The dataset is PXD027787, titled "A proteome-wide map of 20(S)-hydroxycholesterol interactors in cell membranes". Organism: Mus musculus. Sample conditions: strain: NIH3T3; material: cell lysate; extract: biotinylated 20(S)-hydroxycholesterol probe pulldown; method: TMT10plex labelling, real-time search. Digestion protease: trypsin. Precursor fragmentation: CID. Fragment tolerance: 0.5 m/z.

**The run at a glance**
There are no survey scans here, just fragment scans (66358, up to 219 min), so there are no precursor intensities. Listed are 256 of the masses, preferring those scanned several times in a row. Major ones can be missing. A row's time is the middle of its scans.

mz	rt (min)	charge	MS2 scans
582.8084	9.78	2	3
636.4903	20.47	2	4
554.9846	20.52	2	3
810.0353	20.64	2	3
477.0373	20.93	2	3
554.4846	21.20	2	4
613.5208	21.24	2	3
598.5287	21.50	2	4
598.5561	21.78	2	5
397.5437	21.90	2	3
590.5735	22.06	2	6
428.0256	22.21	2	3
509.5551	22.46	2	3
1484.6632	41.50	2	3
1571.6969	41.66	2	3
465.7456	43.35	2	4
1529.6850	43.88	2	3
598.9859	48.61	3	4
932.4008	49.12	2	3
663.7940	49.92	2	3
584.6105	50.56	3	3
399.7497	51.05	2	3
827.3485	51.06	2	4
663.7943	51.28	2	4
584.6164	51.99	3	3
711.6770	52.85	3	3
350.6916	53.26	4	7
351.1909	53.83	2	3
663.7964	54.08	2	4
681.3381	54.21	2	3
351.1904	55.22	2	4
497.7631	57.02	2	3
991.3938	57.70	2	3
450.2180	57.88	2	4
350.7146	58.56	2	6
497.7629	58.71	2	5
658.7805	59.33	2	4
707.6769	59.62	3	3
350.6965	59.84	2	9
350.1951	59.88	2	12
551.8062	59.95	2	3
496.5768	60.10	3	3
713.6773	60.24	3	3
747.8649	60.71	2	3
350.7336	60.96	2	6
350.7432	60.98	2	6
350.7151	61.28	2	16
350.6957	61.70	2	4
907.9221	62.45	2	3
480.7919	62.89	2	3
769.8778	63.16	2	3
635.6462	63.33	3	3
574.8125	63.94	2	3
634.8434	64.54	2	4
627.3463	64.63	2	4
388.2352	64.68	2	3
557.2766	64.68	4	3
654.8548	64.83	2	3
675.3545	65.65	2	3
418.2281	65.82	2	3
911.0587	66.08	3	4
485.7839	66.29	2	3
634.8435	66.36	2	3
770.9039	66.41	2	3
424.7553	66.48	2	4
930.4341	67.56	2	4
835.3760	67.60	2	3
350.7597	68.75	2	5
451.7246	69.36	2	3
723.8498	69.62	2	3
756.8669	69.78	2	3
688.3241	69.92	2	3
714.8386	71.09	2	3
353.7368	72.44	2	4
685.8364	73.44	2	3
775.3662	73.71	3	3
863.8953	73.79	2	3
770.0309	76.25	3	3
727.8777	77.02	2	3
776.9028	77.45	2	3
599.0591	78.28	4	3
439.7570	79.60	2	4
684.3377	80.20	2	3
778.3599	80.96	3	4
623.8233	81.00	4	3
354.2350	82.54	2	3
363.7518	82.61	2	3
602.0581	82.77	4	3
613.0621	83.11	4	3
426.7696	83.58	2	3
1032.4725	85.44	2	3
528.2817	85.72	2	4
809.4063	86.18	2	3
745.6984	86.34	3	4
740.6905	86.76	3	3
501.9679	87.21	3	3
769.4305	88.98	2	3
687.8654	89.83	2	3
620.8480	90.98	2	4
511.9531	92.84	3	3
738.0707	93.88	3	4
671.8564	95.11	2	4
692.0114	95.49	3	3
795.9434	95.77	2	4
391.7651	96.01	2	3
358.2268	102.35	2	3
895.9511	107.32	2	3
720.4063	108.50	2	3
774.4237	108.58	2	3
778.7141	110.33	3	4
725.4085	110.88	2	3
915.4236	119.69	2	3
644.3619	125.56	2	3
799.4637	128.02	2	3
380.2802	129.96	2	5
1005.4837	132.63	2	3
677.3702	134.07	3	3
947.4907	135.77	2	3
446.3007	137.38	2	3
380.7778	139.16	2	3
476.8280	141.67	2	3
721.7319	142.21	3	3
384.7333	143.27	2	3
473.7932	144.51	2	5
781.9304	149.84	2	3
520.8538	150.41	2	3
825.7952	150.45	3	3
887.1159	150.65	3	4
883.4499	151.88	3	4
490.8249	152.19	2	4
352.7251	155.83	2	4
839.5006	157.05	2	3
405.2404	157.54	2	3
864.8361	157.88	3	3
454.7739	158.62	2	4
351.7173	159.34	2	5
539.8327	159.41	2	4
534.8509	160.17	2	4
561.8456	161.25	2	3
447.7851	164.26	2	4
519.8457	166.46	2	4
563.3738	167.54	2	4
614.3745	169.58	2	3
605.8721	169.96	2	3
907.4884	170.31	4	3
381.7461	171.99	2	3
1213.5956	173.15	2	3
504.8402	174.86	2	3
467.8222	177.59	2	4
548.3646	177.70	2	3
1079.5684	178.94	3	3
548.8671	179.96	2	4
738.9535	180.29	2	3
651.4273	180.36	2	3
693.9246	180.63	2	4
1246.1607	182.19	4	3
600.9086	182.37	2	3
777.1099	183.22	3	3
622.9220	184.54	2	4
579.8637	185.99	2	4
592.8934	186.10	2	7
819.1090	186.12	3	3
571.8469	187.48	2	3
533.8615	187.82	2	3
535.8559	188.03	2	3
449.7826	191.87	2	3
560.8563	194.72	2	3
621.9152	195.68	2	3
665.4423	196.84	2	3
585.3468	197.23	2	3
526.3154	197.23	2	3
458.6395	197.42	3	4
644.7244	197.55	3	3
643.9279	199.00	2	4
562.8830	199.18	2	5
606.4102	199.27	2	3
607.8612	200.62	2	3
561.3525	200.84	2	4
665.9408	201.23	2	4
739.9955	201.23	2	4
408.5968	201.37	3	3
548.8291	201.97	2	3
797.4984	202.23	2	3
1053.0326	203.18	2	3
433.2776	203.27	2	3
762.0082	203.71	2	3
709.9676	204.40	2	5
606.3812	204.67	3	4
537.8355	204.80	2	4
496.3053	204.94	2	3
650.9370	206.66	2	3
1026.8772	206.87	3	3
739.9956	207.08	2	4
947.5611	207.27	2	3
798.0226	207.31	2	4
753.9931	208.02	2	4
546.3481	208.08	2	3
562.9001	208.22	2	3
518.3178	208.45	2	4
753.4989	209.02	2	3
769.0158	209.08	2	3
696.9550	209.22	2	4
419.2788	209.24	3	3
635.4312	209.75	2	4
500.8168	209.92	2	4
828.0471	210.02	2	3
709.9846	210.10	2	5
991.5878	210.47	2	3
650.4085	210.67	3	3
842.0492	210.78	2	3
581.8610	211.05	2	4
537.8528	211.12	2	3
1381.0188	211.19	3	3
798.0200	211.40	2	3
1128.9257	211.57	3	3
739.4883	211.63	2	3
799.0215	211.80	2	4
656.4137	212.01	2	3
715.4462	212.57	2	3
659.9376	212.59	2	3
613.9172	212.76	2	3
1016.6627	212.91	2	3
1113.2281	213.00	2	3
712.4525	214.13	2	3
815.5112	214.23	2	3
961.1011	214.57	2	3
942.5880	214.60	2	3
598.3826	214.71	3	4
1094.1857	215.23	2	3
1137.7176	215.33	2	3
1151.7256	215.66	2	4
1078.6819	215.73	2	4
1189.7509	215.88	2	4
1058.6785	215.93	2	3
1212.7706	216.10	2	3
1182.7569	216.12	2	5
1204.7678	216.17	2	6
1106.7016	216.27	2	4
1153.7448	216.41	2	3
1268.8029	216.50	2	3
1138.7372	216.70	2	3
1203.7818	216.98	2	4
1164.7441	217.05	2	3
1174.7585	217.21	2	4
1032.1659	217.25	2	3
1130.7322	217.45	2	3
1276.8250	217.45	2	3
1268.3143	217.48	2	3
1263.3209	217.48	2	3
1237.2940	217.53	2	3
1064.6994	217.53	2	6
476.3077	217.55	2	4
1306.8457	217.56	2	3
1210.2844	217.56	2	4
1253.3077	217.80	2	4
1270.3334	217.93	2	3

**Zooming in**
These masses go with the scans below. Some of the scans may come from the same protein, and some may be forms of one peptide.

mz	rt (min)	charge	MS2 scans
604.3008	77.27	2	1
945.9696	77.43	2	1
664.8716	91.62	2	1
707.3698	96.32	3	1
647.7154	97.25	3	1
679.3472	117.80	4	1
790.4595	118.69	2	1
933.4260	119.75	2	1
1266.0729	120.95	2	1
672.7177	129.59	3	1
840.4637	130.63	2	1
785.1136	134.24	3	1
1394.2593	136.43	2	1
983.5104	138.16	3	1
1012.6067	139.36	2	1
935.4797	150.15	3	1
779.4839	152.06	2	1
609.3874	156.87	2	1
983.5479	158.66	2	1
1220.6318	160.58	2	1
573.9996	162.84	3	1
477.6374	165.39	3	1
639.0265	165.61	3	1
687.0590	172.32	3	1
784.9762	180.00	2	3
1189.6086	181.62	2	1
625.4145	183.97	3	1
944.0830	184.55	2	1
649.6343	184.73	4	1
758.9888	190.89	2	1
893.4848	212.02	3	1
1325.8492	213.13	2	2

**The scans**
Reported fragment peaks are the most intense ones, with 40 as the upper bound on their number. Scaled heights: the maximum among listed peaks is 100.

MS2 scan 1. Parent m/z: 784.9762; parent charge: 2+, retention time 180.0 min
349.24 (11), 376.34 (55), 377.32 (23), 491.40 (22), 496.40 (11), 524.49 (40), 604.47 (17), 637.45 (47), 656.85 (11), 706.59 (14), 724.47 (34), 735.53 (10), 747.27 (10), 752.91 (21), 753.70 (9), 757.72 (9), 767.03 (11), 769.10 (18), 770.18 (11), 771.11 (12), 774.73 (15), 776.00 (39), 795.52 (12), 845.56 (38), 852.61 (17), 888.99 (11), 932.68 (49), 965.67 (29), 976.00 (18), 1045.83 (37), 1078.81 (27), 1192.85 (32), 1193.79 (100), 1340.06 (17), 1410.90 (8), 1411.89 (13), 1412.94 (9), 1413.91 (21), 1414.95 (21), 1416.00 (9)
Top hit: [TMT6plex]-FFLSAGLIDK[TMT6plex]
Confidence: almost certain
Not ruled out: none
From: Transmembrane protein 43 (Tmem43, Q9DBS1)
Fragment ions:
  349.24 a1
  376.34 y1
  377.32 b1
  491.40 y2
  496.40 a2
  524.49 b2
  604.47 y3
  637.45 b3
  706.59 b4-18
  724.47 b4
  774.73 y5
  776.00 precursor-18^2+
  795.52 b5
  845.56 y6
  852.61 b6
  932.68 y7
  965.67 b7
  1045.83 y8
  1078.81 b8
  1192.85 y9
  1193.79 b9

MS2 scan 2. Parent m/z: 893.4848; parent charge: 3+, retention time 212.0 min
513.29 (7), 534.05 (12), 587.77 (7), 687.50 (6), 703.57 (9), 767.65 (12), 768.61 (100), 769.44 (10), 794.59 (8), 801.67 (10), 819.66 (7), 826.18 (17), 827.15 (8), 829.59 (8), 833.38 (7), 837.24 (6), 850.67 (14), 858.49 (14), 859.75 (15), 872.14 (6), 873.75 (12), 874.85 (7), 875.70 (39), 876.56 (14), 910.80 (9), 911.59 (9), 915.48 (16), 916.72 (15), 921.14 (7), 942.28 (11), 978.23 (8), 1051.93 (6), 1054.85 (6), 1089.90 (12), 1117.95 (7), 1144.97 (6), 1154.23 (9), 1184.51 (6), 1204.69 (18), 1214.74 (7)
Top hit: [TMT6plex]-VIATGFADLGFDVDIGPLFQTPR
Confidence: about even
Not ruled out: none
From: Methylmalonyl-CoA mutase, mitochondrial (Mmut, P16332), if the peptide is right
Fragment ions:
  513.29 b3
  768.61 b13^2+
  826.18 b14^2+
  858.49 y7
  873.75 b15-18^2+
  910.80 b16^2+
  915.48 y8
  1089.90 b19^2+

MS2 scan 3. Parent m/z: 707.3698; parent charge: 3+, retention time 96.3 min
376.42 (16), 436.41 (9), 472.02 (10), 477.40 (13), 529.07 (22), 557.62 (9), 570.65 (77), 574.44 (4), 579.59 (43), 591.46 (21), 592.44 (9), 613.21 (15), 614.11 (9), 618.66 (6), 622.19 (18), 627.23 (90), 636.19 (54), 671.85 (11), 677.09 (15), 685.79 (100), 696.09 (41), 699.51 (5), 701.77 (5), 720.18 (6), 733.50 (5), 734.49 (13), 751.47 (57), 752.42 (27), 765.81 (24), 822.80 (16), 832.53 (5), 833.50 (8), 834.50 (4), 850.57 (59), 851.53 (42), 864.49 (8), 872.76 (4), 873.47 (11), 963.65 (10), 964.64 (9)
Top hit: [TMT6plex]-FNAHGDANTIVC[Carbamidomethyl]NTK[TMT6plex]
Confidence: almost certain
Not ruled out: none
From: Galectin-1 (Lgals1, P16045)
Fragment ions:
  376.42 y1 or y4^2+
  436.41 b6^2+
  472.02 b7^2+
  477.40 y2
  529.07 b8^2+
  574.44 y3-17
  579.59 b9^2+
  591.46 y3
  592.44 y3 13C
  636.19 b10^2+
  685.79 b11^2+
  699.51 b4
  701.77 precursor-18^3+
  733.50 y4-18
  734.49 y4-17
  751.47 y4
  752.42 y4 13C
  765.81 b12^2+
  822.80 b13^2+
  832.53 y5-18
  833.50 y5-17
  834.50 y5-17 13C
  850.57 y5
  872.76 y14^2+
  963.65 y6

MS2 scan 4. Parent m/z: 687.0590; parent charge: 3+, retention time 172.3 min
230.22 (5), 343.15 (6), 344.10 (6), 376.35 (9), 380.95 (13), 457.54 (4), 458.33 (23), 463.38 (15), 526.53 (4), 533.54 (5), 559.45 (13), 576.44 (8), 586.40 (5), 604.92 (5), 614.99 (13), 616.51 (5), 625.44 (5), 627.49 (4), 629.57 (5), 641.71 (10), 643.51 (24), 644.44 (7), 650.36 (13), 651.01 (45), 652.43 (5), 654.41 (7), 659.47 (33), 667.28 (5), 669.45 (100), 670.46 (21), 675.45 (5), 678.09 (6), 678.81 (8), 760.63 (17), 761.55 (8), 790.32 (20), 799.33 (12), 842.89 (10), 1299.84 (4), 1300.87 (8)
Top hit: [TMT6plex]-FLGSGGFIGYAPSLSK[TMT6plex]
Confidence: highly likely
Not ruled out: none
From: Procollagen-lysine,2-oxoglutarate 5-dioxygenase 1 (Plod1, Q9R0E2)
Fragment ions:
  376.35 y1
  380.95 y5^2+
  463.38 y2
  526.53 y8^2+
  533.54 b9^2+
  559.45 y3-17
  576.44 y3
  614.99 b10^2+
  616.51 b4-18
  641.71 b11-18^2+
  650.36 b11^2+
  760.63 y5
  761.55 y5 13C
  790.32 b14-18^2+
  799.33 b14^2+
  842.89 b15^2+
  1299.84 b11

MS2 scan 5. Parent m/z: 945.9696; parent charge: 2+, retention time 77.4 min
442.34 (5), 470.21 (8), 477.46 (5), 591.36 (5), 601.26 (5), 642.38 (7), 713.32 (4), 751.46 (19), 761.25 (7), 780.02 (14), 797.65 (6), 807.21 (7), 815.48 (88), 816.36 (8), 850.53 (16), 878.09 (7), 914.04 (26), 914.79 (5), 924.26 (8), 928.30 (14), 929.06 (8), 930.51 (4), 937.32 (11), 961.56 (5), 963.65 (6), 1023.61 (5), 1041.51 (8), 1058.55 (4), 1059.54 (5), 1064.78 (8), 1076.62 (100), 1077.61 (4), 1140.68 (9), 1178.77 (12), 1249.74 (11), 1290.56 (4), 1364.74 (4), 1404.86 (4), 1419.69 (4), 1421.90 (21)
Relative to scan 3, the neutral mass is about 229.16 Da lighter. Shared peaks include scan 3's y2, y3, y4, y5 and y6. Shifted by that mass: that scan's b4 to 470.21.
Top hit: FNAHGDANTIVC[Carbamidomethyl]NTK[TMT6plex]
Confidence: almost certain
Not ruled out: none
From: Galectin-1 (Lgals1, P16045)
Fragment ions:
  442.34 a4
  470.21 b4
  477.46 y2
  591.36 y3
  642.38 b6
  713.32 b7
  751.46 y4
  780.02 y12^2+
  815.48 y13^2+
  850.53 y5
  928.30 b9
  937.32 precursor-18^2+
  963.65 y6
  1023.61 b10-18
  1041.51 b10
  1064.78 y7
  1140.68 b11
  1178.77 y8
  1249.74 y9
  1364.74 y10
  1404.86 y11-17
  1421.90 y11

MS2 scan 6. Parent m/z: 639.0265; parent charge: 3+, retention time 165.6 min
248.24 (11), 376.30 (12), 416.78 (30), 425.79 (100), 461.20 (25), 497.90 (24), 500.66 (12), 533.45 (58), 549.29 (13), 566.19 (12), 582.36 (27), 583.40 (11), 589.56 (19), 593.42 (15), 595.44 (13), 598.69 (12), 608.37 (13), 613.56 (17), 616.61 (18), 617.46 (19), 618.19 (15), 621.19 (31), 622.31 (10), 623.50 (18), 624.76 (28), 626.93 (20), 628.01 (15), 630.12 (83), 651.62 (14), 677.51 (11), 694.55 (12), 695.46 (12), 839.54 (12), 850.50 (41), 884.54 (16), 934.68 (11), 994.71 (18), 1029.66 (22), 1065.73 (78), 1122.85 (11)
Top hit: [TMT6plex]-FLVEYIAPM[Oxidation]TEK[TMT6plex]
Confidence: highly likely
Not ruled out: none
From: Procollagen-lysine,2-oxoglutarate 5-dioxygenase 1 (Plod1, Q9R0E2)
Fragment ions:
  376.30 y1
  425.79 y5^2+
  461.20 y6^2+
  497.90 b6^2+
  533.45 b7^2+
  589.56 b3
  850.50 y5
  994.71 b6
  1065.73 b7

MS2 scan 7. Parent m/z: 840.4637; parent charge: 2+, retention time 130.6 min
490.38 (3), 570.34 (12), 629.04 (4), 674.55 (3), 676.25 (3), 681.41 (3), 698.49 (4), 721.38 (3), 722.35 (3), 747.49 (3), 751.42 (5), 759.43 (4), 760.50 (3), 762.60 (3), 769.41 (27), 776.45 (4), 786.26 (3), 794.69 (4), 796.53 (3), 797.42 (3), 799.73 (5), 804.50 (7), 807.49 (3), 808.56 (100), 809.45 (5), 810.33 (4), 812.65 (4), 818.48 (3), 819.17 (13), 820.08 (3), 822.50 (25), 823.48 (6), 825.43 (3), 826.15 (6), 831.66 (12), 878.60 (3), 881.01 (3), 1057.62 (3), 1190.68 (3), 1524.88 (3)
Top hit: [TMT6plex]-VSQLM[Oxidation]EWANK[TMT6plex]
Confidence: highly likely
Not ruled out: none
From: Dolichyl-diphosphooligosaccharide--protein glycosyltransferase subunit MAGT1 (Magt1, Q9CQY5)
Fragment ions:
  490.38 y2
  747.49 y4
  776.45 a5
  804.50 b5
  831.66 precursor-18^2+
  1190.68 b8

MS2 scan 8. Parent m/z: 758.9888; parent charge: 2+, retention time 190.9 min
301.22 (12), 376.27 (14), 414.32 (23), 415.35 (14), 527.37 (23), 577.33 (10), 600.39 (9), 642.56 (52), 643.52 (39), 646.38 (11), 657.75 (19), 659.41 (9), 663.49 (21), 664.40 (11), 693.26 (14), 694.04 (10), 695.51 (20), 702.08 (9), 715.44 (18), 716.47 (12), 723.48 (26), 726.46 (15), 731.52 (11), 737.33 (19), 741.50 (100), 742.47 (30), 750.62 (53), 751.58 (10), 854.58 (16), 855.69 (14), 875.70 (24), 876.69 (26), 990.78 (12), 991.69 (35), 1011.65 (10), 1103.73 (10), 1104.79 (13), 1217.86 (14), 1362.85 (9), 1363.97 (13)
Top hit: [TMT6plex]-ALIDIVSSLK[TMT6plex]
Confidence: almost certain
Not ruled out: none
From: Acyl-CoA 6-desaturase (Fads2, Q9Z0R9)
Fragment ions:
  301.22 b1
  376.27 y1
  414.32 b2
  527.37 b3
  642.56 b4
  646.38 y4-17
  663.49 y4
  664.40 y4 13C
  854.58 b6
  875.70 y6
  1103.73 y8

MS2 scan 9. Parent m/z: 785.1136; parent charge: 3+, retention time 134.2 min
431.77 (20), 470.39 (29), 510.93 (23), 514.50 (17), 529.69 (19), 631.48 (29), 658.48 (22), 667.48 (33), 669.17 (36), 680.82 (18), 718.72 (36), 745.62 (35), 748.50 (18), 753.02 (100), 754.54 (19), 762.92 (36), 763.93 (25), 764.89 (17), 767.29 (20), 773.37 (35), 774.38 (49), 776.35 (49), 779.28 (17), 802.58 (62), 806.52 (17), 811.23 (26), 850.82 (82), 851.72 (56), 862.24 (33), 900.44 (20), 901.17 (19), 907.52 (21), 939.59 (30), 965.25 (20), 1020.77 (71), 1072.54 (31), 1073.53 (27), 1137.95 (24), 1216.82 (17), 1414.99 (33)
Top hit: [TMT6plex]-NLAYDTLPVVVHGNGPTK[TMT6plex]
Confidence: highly likely
Not ruled out: none
From: Procollagen-lysine,2-oxoglutarate 5-dioxygenase 1 (Plod1, Q9R0E2)
Fragment ions:
  470.39 y7^2+
  631.48 y4
  658.48 b10^2+ or y11-18^2+
  667.48 y11^2+
  745.62 y5
  774.38 y13^2+
  776.35 b12^2+
  779.28 precursor-18^3+
  802.58 y6
  806.52 b5
  862.24 b14^2+
  907.52 b6
  939.59 y7
  1020.77 b7
  1137.95 y9
  1216.82 b9
  1414.99 b11

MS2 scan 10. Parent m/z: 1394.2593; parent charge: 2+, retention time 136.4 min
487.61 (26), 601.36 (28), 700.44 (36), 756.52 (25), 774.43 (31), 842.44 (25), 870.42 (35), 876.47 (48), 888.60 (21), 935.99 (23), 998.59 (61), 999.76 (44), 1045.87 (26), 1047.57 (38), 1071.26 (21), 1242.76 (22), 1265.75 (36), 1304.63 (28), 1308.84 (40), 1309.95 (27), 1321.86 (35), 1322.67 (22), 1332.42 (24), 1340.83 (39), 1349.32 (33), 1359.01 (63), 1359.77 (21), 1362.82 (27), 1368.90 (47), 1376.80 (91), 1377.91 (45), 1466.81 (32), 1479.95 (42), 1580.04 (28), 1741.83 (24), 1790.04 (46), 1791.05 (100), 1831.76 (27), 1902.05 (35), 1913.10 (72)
Top hit: [TMT6plex]-TVGIVGNQPNVASGC[Carbamidomethyl]LDINSSVK[TMT6plex]
Confidence: highly likely
Not ruled out: none
From: Propionyl-CoA carboxylase beta chain, mitochondrial (Pccb, Q99MN9)
Fragment ions:
  487.61 b3
  756.52 b6
  842.44 a7
  870.42 b7
  876.47 y6
  998.59 b8
  999.76 b8 13C
  1304.63 y10-17
  1308.84 b11
  1309.95 b11 13C
  1321.86 y10
  1322.67 y10 13C
  1362.82 b12-17
  1466.81 b13
  1479.95 y12
  1790.04 y15

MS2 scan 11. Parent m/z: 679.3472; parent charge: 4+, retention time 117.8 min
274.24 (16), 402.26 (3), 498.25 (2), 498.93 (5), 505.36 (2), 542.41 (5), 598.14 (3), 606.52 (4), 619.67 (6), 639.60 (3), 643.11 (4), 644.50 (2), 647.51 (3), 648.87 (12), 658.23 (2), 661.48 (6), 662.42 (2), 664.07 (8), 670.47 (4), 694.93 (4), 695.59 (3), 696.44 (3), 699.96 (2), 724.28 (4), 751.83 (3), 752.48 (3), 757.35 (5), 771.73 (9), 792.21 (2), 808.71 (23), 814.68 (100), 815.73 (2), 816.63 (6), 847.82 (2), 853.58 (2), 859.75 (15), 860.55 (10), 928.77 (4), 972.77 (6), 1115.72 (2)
Top hit: [TMT6plex]-GDFFYHSENPK[TMT6plex]YPEVGDVR
Confidence: almost certain
Not ruled out: none
From: Transmembrane protein 43 (Tmem43, Q9DBS1)
Fragment ions:
  274.24 y2
  402.26 b2
  498.93 b6^2+
  542.41 b7^2+
  648.87 b12^3+
  664.07 b9^2+
  696.44 b4
  771.73 y7
  814.68 b17^3+
  816.63 y12^2+
  859.75 b5
  928.77 y14^2+
  972.77 b12^2+

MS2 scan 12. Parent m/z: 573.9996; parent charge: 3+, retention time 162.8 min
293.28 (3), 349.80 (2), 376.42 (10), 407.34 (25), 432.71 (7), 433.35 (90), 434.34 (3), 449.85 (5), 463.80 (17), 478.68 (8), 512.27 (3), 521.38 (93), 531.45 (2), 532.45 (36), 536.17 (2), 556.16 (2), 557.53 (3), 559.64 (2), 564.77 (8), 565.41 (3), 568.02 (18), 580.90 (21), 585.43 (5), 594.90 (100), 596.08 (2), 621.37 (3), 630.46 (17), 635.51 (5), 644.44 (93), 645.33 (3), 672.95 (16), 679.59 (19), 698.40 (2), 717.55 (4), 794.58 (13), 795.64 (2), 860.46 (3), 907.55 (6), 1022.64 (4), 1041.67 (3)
Top hit: [TMT6plex]-AFHLDLDFVGK[TMT6plex]
Confidence: almost certain
Not ruled out: none
From: Acyl-CoA 6-desaturase (Fads2, Q9Z0R9)
Fragment ions:
  293.28 b3^2+
  349.80 b4^2+
  376.42 y1
  407.34 b5^2+
  433.35 y2
  434.34 y2 13C
  463.80 b6^2+
  521.38 b7^2+
  532.45 y3
  557.53 a3
  585.43 b3
  594.90 b8^2+
  635.51 b9-18^2+
  644.44 b9^2+
  672.95 b10^2+
  679.59 y4
  698.40 b4
  794.58 y5
  795.64 y5 13C
  907.55 y6
  1022.64 y7
  1041.67 b7

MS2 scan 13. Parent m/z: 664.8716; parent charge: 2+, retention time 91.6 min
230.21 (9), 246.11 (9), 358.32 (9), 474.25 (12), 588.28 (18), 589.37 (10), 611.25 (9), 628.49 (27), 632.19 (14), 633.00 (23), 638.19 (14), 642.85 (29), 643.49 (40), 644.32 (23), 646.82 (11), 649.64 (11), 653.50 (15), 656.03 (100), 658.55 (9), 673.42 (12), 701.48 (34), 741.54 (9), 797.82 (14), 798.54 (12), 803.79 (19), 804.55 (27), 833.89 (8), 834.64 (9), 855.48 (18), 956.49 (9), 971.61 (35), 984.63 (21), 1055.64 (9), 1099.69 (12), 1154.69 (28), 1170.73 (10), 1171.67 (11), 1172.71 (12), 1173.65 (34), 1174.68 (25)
Top hit: [TMT6plex]-DENIPGTVVR
Confidence: almost certain
Not ruled out: none
From: Probable phospholipid-transporting ATPase IIB (Atp9b, P98195)
Fragment ions:
  474.25 b2 or y4
  588.28 b3
  628.49 y6
  656.03 precursor-18^2+
  673.42 a4
  701.48 b4
  741.54 y7
  798.54 b5
  855.48 y8 or b6
  956.49 b7
  984.63 y9
  1055.64 b8
  1154.69 b9

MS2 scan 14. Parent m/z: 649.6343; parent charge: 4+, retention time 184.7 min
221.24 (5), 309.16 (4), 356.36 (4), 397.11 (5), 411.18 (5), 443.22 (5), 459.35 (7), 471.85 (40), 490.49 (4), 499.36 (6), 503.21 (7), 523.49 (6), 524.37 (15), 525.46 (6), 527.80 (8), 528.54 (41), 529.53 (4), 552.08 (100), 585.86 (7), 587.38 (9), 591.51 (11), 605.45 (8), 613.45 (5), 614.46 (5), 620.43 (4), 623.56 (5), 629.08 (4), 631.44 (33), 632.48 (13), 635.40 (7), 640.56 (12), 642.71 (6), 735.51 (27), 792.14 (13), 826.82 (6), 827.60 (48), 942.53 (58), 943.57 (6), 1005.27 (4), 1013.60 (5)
Top hit: [TMT6plex]-FLK[TMT6plex]PLLIGELAPEEPSLDR
Confidence: almost certain
Not ruled out: none
From: Acyl-CoA 6-desaturase (Fads2, Q9Z0R9)
Fragment ions:
  471.85 y8^2+
  585.86 b6^2+
  587.38 y5
  735.51 b9^2+
  792.14 b10^2+
  827.60 b11^2+
  942.53 y8
  943.57 y8 13C
  1005.27 b14^2+
  1013.60 y9

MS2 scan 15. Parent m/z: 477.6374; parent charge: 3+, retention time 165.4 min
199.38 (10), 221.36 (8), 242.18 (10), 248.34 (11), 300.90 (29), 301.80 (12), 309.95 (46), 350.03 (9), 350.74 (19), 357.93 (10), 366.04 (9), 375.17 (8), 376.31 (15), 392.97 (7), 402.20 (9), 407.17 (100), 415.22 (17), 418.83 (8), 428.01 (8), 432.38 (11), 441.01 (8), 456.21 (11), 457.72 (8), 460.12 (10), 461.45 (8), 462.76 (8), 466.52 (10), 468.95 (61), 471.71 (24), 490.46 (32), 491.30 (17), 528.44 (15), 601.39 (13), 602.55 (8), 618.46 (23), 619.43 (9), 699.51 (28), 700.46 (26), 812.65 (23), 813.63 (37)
Top hit: [TMT6plex]-YPLPLIEK[TMT6plex]
Confidence: highly likely
Not ruled out: [TMT6plex]-LLGWIQNK[TMT6plex] picked at isotope +1 - less likely
From: NADH-cytochrome b5 reductase 2 (Cyb5r2, Q3KNK3)
Fragment ions for the first candidate:
  309.95 y3^2+
  350.74 b4^2+
  376.31 y1
  407.17 b5^2+
  490.46 b2
  528.44 b7^2+
  601.39 y3-17
  618.46 y3
  619.43 y3 13C
  813.63 b5

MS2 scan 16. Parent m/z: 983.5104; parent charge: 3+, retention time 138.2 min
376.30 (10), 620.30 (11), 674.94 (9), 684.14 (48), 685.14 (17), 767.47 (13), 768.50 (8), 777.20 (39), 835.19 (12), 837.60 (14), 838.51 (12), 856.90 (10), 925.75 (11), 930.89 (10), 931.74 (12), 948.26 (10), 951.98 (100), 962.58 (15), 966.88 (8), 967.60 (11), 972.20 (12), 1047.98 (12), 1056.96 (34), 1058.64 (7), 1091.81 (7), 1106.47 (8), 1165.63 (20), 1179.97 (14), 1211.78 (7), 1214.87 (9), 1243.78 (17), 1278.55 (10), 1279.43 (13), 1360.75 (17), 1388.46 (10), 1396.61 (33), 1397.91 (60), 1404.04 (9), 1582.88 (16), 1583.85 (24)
Top hit: [TMT6plex]-YAGVFAENAEDADGK[TMT6plex]DVFNTK[TMT6plex]
Confidence: almost certain
Not ruled out: none
From: C1GALT1-specific chaperone 1 (C1galt1c1, Q9JMG2)
Fragment ions:
  376.30 y1
  620.30 b4
  684.14 y8^2+
  767.47 b5
  768.50 b5 13C
  777.20 y10^2+
  837.60 y5
  925.75 y13-18^2+
  967.60 b7
  1056.96 b16^2+
  1091.81 y16^2+
  1106.47 b17^2+
  1179.97 b18^2+
  1214.87 y18^2+
  1396.61 b11
  1582.88 b13

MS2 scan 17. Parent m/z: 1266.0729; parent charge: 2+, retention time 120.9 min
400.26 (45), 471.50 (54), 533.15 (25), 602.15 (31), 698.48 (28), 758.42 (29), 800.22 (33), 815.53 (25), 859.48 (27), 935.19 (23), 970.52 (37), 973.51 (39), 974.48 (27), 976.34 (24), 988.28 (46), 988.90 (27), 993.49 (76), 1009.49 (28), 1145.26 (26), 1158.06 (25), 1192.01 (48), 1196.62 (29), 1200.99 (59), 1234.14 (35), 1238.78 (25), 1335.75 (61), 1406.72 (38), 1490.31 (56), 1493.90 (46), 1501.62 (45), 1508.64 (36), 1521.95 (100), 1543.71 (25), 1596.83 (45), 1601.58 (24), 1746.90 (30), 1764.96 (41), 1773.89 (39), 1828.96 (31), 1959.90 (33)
Top hit: [TMT6plex]-AGITGETEFAEADQDFSDENR
Confidence: almost certain
Not ruled out: none
From: Probable phospholipid-transporting ATPase IIB (Atp9b, P98195)
Fragment ions:
  471.50 b3
  758.42 b6
  859.48 b7
  993.49 y8-17
  1196.62 y10
  1335.75 b11
  1406.72 b12
  1521.95 b13
  1543.71 y13
  1746.90 b15-18
  1764.96 b15
  1773.89 y15
  1959.90 y17

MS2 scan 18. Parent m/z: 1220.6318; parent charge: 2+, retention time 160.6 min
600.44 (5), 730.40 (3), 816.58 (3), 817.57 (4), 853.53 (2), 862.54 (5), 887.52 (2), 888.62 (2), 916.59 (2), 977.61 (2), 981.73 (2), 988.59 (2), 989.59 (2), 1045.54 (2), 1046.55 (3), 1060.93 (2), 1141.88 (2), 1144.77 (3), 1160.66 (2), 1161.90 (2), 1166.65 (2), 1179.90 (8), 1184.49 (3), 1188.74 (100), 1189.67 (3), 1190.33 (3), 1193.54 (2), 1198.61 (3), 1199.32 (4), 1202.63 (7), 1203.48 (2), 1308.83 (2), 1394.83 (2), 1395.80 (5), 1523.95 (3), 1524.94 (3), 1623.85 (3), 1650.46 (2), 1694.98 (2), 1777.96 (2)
Top hit: [TMT6plex]-NPSAM[Oxidation]AVESFTATAPFVQIGR picked at isotope +1
Confidence: highly likely
Not ruled out: none
From: Transmembrane protein 43 (Tmem43, Q9DBS1)
Fragment ions:
  816.58 y7
  817.57 b6
  887.52 y8
  916.59 b7
  988.59 y9
  1045.54 b8
  1160.66 y11
  1523.95 y14
  1524.94 a13
  1623.85 b14

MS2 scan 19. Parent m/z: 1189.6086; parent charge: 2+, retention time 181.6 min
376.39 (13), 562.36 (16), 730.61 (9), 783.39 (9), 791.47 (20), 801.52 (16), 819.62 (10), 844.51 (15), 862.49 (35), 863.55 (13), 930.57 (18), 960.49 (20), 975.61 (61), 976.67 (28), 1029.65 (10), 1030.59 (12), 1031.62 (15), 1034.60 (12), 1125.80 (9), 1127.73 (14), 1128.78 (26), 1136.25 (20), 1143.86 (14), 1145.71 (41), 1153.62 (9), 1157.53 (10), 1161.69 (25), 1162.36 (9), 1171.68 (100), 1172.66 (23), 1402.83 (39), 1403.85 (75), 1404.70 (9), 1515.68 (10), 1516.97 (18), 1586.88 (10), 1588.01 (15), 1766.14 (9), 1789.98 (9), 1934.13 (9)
Top hit: [TMT6plex]-QSGSTTALPLYFVGLYC[Carbamidomethyl]DR picked at isotope +1
Confidence: highly likely
Not ruled out: none
From: Large ribosomal subunit protein mL44 (Mrpl44, Q9CY73)
Fragment ions:
  783.39 y6
  791.47 b6
  844.51 b7-18 or y14^2+
  862.49 b7
  863.55 b7 13C
  975.61 b8
  976.67 b8 13C
  1029.65 y8
  1402.83 y11
  1515.68 y12
  1586.88 y13

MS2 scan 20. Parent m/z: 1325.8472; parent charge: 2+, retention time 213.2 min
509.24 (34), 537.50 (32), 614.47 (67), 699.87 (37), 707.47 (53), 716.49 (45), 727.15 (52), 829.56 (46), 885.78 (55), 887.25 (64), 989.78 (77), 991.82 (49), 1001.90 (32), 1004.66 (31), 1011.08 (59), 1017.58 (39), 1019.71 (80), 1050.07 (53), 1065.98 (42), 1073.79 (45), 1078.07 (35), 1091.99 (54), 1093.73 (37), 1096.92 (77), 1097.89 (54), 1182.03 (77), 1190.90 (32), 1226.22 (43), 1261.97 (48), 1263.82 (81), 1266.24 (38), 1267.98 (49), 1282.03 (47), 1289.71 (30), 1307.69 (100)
Top hit: not identified

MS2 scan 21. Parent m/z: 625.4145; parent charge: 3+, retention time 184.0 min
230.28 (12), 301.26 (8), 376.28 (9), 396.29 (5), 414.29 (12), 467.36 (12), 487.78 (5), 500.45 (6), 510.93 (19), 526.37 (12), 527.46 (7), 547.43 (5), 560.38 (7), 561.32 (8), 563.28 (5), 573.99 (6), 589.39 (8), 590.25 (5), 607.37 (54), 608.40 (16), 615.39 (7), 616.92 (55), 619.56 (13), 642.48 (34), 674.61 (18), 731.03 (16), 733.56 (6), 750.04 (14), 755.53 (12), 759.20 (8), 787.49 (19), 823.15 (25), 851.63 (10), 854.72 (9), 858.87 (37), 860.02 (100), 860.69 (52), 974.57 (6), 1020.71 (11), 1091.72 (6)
Compared with scan 8, this peptide measures about 357.26 Da heavier. Shared peaks include scan 8's b1, b2, b4, b6 and y1. Shifted by that mass: that scan's y4 to 1020.71 (y5 here).
Top hit: [TMT6plex]-ALIDIVSSLK[TMT6plex]K[TMT6plex]
Confidence: almost certain
Not ruled out: none
From: Acyl-CoA 6-desaturase (Fads2, Q9Z0R9)
Fragment ions:
  301.26 b1
  376.28 y1
  396.29 b2-18
  414.29 b2
  467.36 y4^2+
  487.78 y9^3+
  510.93 y5^2+
  560.38 y6^2+
  616.92 y7^2+
  619.56 precursor-18^3+
  642.48 b4
  674.61 y8^2+
  731.03 y9^2+
  733.56 y2
  750.04 b10^2+
  755.53 b5
  787.49 y10^2+
  854.72 b6
  1020.71 y5

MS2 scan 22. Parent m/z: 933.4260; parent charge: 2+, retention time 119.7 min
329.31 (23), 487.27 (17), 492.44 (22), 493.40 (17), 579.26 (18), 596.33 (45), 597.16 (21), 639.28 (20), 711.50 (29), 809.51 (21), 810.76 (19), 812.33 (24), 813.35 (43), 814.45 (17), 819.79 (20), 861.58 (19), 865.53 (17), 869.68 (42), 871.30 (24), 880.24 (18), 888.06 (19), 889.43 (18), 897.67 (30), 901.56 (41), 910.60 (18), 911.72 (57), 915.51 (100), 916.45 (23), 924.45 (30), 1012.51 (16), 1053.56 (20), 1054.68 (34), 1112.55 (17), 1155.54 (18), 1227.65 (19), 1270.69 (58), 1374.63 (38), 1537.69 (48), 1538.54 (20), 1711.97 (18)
Top hit: [TMT6plex]-VYFAVEDTDC[Carbamidomethyl]C[Carbamidomethyl]TR picked at isotope +1
Confidence: almost certain
Not ruled out: none
From: Phospholipid scramblase 1 (Plscr1, Q9JJ00)
Fragment ions:
  329.31 b1
  492.44 b2
  579.26 y4-17
  596.33 y4
  597.16 y4 13C
  639.28 b3
  711.50 y5
  809.51 b5
  812.33 y6
  910.60 a6
  1053.56 b7
  1155.54 y9

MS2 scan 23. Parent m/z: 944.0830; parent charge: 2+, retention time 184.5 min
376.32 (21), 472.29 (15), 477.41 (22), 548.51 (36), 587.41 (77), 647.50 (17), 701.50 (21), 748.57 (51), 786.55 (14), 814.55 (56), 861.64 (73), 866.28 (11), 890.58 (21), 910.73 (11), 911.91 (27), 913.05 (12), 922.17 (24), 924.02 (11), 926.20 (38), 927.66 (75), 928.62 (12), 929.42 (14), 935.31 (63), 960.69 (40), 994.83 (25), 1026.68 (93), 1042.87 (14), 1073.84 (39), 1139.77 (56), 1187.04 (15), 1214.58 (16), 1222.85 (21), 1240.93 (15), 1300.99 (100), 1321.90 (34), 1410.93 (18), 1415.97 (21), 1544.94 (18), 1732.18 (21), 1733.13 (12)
Top hit: [TMT6plex]-LEDNLLVLTVATK[TMT6plex]
Confidence: almost certain
Not ruled out: none
From: Procollagen-lysine,2-oxoglutarate 5-dioxygenase 1 (Plod1, Q9R0E2)
Fragment ions:
  376.32 y1
  472.29 b2
  477.41 y2
  548.51 y3
  587.41 b3
  647.50 y4
  701.50 b4
  748.57 y5
  786.55 a5
  814.55 b5
  861.64 y6
  927.66 b6
  928.62 b6 13C
  935.31 precursor-18^2+
  960.69 y7
  1026.68 b7
  1073.84 y8
  1139.77 b8
  1187.04 y9
  1222.85 b9-18
  1240.93 b9
  1300.99 y10
  1321.90 b10-18
  1410.93 b11
  1415.97 y11
  1544.94 y12

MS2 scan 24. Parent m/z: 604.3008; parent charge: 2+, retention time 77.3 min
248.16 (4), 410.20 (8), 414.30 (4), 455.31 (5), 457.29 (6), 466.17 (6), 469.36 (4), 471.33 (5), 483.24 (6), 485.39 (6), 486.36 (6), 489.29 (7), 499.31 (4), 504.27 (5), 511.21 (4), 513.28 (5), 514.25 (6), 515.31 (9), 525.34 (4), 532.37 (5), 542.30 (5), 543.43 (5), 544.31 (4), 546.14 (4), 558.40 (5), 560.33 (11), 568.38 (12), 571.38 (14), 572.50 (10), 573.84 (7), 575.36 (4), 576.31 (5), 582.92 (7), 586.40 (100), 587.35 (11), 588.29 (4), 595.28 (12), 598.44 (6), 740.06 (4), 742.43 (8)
Top hit: [TMT6plex]-YAYDQYR
Confidence: about even
Not ruled out: none
From: C1GALT1-specific chaperone 1 (C1galt1c1, Q9JMG2), if the peptide is right
Fragment ions:
  466.17 y3
  595.28 precursor-18^2+
  742.43 b4

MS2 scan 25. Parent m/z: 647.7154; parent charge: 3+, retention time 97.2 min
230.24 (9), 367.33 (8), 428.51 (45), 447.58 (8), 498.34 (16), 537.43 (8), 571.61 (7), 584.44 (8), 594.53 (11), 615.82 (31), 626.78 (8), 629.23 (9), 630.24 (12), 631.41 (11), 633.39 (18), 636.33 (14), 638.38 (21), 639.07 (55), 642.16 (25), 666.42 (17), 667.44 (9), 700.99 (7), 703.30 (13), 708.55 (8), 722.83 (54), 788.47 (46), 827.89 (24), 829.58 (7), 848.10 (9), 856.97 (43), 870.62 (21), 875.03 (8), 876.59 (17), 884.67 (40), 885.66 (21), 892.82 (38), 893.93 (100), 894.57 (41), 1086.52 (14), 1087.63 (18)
Top hit: [TMT6plex]-HGIEYQEK[TMT6plex]PLLR
Confidence: almost certain
Not ruled out: none
From: Acyl-CoA 6-desaturase (Fads2, Q9Z0R9)
Fragment ions:
  367.33 b1
  428.51 y5^2+
  498.34 y4
  537.43 b3
  638.38 y8^2+ or a4
  666.42 b4
  667.44 b4 13C
  703.30 y9^2+
  722.83 b8^2+
  827.89 b10^2+
  829.58 b5
  875.03 b11-18^2+
  1086.52 b7

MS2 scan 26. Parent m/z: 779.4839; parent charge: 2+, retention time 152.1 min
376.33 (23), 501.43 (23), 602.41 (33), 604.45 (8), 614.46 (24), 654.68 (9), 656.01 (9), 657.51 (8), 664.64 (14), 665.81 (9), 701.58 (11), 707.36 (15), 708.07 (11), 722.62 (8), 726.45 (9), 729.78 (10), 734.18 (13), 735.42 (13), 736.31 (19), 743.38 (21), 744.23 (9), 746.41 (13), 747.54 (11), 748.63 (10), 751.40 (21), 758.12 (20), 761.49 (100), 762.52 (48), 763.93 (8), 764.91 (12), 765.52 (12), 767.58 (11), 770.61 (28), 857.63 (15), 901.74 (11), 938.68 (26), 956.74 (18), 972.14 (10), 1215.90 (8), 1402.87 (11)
Top hit: [TMT6plex]-LNSLLSVPEK[TMT6plex]
Confidence: almost certain
Not ruled out: none
From: C1GALT1-specific chaperone 1 (C1galt1c1, Q9JMG2)
Fragment ions:
  376.33 y1
  602.41 y3
  657.51 b4
  701.58 y4
  857.63 b6
  901.74 y6
  938.68 b7-18
  956.74 b7
  1215.90 y9

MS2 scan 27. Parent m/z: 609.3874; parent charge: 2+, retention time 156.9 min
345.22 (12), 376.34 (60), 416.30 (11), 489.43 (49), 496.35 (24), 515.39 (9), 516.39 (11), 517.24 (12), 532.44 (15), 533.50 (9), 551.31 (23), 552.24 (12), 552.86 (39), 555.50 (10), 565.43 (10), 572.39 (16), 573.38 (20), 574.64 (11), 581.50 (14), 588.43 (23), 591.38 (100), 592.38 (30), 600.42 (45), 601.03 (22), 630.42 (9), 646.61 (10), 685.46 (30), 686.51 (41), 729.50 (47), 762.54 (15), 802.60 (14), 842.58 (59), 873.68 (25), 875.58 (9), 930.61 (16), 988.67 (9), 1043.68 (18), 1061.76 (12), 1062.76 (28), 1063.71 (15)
Top hit: [TMT6plex]-RFINLVAR
Confidence: more likely than not
Not ruled out: none
Fragment ions:
  345.22 y3
  515.39 b2-18
  516.39 b2-17
  572.39 y5
  600.42 precursor-18^2+
  646.61 b3
  685.46 y6
  873.68 b5
  1043.68 b7

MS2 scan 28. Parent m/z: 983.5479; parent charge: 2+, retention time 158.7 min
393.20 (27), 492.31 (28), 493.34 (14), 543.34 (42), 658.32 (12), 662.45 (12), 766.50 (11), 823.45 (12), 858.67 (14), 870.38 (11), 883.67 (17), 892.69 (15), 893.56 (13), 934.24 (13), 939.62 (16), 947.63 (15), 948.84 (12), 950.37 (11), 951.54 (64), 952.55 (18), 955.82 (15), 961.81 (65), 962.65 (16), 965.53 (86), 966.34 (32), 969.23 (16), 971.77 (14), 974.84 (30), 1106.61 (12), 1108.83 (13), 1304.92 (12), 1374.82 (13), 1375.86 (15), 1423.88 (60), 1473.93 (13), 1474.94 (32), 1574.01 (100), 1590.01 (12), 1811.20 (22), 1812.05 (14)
Top hit: [TMT6plex]-YPLYTQITVDIGTPR
Confidence: highly likely
Not ruled out: none
From: Beta-1,4-galactosyltransferase 1 (B4galt1, P15535)
Fragment ions:
  393.20 b1
  543.34 y5
  658.32 y6
  766.50 b4
  858.67 y8
  971.77 y9
  974.84 precursor-18^2+
  1108.83 b7
  1423.88 b10
  1574.01 y14

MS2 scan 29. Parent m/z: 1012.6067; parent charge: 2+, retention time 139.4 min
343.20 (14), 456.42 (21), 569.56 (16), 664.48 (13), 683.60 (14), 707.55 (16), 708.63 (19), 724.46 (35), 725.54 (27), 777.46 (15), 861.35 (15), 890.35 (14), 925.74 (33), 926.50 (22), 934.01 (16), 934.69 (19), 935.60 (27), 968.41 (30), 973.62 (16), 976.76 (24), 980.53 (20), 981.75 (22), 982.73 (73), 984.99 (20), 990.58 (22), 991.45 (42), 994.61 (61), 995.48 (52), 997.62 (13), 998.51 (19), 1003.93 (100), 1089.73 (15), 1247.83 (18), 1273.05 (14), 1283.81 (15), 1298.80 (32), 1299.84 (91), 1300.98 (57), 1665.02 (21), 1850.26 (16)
Top hit: [TMT6plex]-ILIRPLYSNPPLNGAR picked at isotope +1
Confidence: more likely than not
Not ruled out: [TMT6plex]-ILIRPLYSN[Deamidated]PPLNGAR - less likely
From: Aspartate aminotransferase, mitochondrial (Got2, P05202)
Fragment ions for the first candidate:
  343.20 b1
  456.42 b2
  569.56 b3
  707.55 b4-18
  708.63 b4-17
  724.46 y7
  725.54 b4
  861.35 b13^2+
  935.60 b6
  1298.80 y12
  1299.84 b9
  1300.98 b9 13C

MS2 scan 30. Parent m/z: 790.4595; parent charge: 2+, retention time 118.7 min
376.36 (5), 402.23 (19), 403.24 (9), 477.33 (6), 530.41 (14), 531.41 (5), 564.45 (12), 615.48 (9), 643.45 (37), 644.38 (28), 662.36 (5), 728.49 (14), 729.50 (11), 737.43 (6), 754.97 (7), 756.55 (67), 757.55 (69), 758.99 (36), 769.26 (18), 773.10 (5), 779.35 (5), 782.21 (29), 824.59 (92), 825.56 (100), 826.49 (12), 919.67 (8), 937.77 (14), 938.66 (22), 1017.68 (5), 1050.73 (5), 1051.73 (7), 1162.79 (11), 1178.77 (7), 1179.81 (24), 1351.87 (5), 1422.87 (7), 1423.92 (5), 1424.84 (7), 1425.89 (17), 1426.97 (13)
Top hit: [TMT6plex]-GDQLIPYSTK[TMT6plex]
Confidence: almost certain
Not ruled out: none
From: Transmembrane protein 43 (Tmem43, Q9DBS1)
Fragment ions:
  376.36 y1
  402.23 b2
  477.33 y2
  530.41 b3
  531.41 b3 13C
  564.45 y3
  615.48 a4
  643.45 b4
  728.49 a5
  756.55 b5
  824.59 y5
  825.56 a6
  919.67 y6-18
  937.77 y6
  1050.73 y7
  1178.77 y8

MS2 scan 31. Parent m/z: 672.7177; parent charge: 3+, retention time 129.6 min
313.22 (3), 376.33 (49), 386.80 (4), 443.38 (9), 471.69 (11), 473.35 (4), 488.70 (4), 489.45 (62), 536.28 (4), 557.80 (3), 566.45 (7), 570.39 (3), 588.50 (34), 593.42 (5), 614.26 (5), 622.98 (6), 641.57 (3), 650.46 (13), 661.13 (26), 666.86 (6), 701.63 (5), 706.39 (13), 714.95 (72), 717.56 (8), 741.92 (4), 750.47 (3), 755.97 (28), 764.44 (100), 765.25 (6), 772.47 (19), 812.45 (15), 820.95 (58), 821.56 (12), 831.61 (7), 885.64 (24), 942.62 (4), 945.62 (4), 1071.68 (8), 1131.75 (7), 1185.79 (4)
Top hit: [TMT6plex]-ASAELALGENNEVLK[TMT6plex]
Confidence: almost certain
Not ruled out: none
From: Aspartate aminotransferase, mitochondrial (Got2, P05202)
Fragment ions:
  376.33 y1
  443.38 b7^2+
  471.69 b8^2+
  473.35 y6^2+
  489.45 y2
  566.45 y8^2+
  570.39 b4-18
  588.50 y3
  593.42 b10^2+
  622.98 y9^2+
  641.57 b11-18^2+
  650.46 b11^2+
  666.86 precursor-18^3+
  701.63 b5
  714.95 b12^2+ or y11^2+
  717.56 y4
  764.44 b13^2+
  772.47 b6
  820.95 b14^2+
  831.61 y5
  885.64 b7
  942.62 b8
  945.62 y6
  1071.68 b9
  1131.75 y8
  1185.79 b10

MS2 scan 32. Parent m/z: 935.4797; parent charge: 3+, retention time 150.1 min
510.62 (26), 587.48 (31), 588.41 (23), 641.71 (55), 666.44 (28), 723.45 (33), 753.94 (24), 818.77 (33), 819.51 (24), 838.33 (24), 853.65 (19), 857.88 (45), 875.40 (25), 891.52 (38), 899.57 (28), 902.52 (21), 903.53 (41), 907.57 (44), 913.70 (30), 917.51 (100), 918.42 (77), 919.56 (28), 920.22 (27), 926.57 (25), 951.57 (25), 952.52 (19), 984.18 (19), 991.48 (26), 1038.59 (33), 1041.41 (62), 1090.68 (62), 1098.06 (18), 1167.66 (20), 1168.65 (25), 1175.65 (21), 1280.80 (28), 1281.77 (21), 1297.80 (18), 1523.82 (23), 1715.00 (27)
Top hit: [TMT6plex]-IQGGYENVPTIDIHMNQITFER
Confidence: highly likely
Not ruled out: none
From: Procollagen-lysine,2-oxoglutarate 5-dioxygenase 1 (Plod1, Q9R0E2)
Fragment ions:
  857.88 y14^2+
  907.57 y7
  991.48 b7
  1038.59 y8
  1090.68 b8
  1167.66 y20^2+
  1168.65 b19-18^2+
  1175.65 y9
  1715.00 y14

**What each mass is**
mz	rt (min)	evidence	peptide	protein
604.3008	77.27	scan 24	[TMT6plex]-YAYDQYR (uncertain)	C1galt1c1, if the peptide is right
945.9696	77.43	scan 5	FNAHGDANTIVC[Carbamidomethyl]NTK[TMT6plex]	Lgals1
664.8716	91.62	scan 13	[TMT6plex]-DENIPGTVVR	Atp9b
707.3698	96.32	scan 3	[TMT6plex]-FNAHGDANTIVC[Carbamidomethyl]NTK[TMT6plex]	Lgals1
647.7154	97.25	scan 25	[TMT6plex]-HGIEYQEK[TMT6plex]PLLR	Fads2
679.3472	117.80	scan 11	[TMT6plex]-GDFFYHSENPK[TMT6plex]YPEVGDVR	Tmem43
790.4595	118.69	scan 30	[TMT6plex]-GDQLIPYSTK[TMT6plex]	Tmem43
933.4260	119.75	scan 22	[TMT6plex]-VYFAVEDTDC[Carbamidomethyl]C[Carbamidomethyl]TR picked at isotope +1	Plscr1
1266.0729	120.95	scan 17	[TMT6plex]-AGITGETEFAEADQDFSDENR	Atp9b
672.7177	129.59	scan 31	[TMT6plex]-ASAELALGENNEVLK[TMT6plex]	Got2
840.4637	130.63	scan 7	[TMT6plex]-VSQLM[Oxidation]EWANK[TMT6plex]	Magt1
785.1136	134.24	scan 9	[TMT6plex]-NLAYDTLPVVVHGNGPTK[TMT6plex]	Plod1
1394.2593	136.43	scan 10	[TMT6plex]-TVGIVGNQPNVASGC[Carbamidomethyl]LDINSSVK[TMT6plex]	Pccb
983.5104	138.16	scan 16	[TMT6plex]-YAGVFAENAEDADGK[TMT6plex]DVFNTK[TMT6plex]	C1galt1c1
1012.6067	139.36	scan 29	[TMT6plex]-ILIRPLYSNPPLNGAR picked at isotope +1 (uncertain)	Got2
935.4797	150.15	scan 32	[TMT6plex]-IQGGYENVPTIDIHMNQITFER	Plod1
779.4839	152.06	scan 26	[TMT6plex]-LNSLLSVPEK[TMT6plex]	C1galt1c1
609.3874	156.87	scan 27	[TMT6plex]-RFINLVAR (uncertain)	-
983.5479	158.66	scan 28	[TMT6plex]-YPLYTQITVDIGTPR	B4galt1
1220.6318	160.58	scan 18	[TMT6plex]-NPSAM[Oxidation]AVESFTATAPFVQIGR picked at isotope +1	Tmem43
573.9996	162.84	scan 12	[TMT6plex]-AFHLDLDFVGK[TMT6plex]	Fads2
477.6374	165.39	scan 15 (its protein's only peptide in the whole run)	[TMT6plex]-YPLPLIEK[TMT6plex]	Cyb5r2 (rests on one peptide)
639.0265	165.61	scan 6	[TMT6plex]-FLVEYIAPM[Oxidation]TEK[TMT6plex]	Plod1
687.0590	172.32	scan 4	[TMT6plex]-FLGSGGFIGYAPSLSK[TMT6plex]	Plod1
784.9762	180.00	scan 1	[TMT6plex]-FFLSAGLIDK[TMT6plex]	Tmem43
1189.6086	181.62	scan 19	[TMT6plex]-QSGSTTALPLYFVGLYC[Carbamidomethyl]DR picked at isotope +1	Mrpl44
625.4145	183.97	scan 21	[TMT6plex]-ALIDIVSSLK[TMT6plex]K[TMT6plex]	Fads2
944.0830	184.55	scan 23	[TMT6plex]-LEDNLLVLTVATK[TMT6plex]	Plod1
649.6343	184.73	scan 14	[TMT6plex]-FLK[TMT6plex]PLLIGELAPEEPSLDR	Fads2
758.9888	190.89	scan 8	[TMT6plex]-ALIDIVSSLK[TMT6plex]	Fads2
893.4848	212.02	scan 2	[TMT6plex]-VIATGFADLGFDVDIGPLFQTPR (uncertain)	Mmut, if the peptide is right
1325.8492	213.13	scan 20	unknown	-

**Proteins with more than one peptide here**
- Scans 1, 11, 18 and 30: 4 peptides of Transmembrane protein 43 (Tmem43, Q9DBS1). These scans cover residues 169-199, 222-240 and 269-278 of its 400 residues.
- Scans 4, 6, 9, 23 and 32: 5 peptides of Procollagen-lysine,2-oxoglutarate 5-dioxygenase 1 (Plod1, Q9R0E2). These scans cover residues 24-36, 152-167, 231-248, 590-611 and 616-627 of its 728 residues.
- Scans 8, 12, 14, 21 and 25: 5 peptides of Acyl-CoA 6-desaturase (Fads2, Q9Z0R9). These scans cover residues 74-103 and 410-432 of its 444 residues.
- Scans 13 and 17: 2 peptides of Probable phospholipid-transporting ATPase IIB (Atp9b, P98195). These scans cover residues 441-450 and 561-581 of its 1146 residues.
- Scans 16 and 26: 2 peptides of C1GALT1-specific chaperone 1 (C1galt1c1, Q9JMG2). These scans cover residues 195-204 and 227-247 of its 316 residues. Scan 24 may belong here too.
- Scans 29 and 31: 2 peptides of Aspartate aminotransferase, mitochondrial (Got2, P05202). These scans cover residues 108-122 and 310-325 of its 430 residues.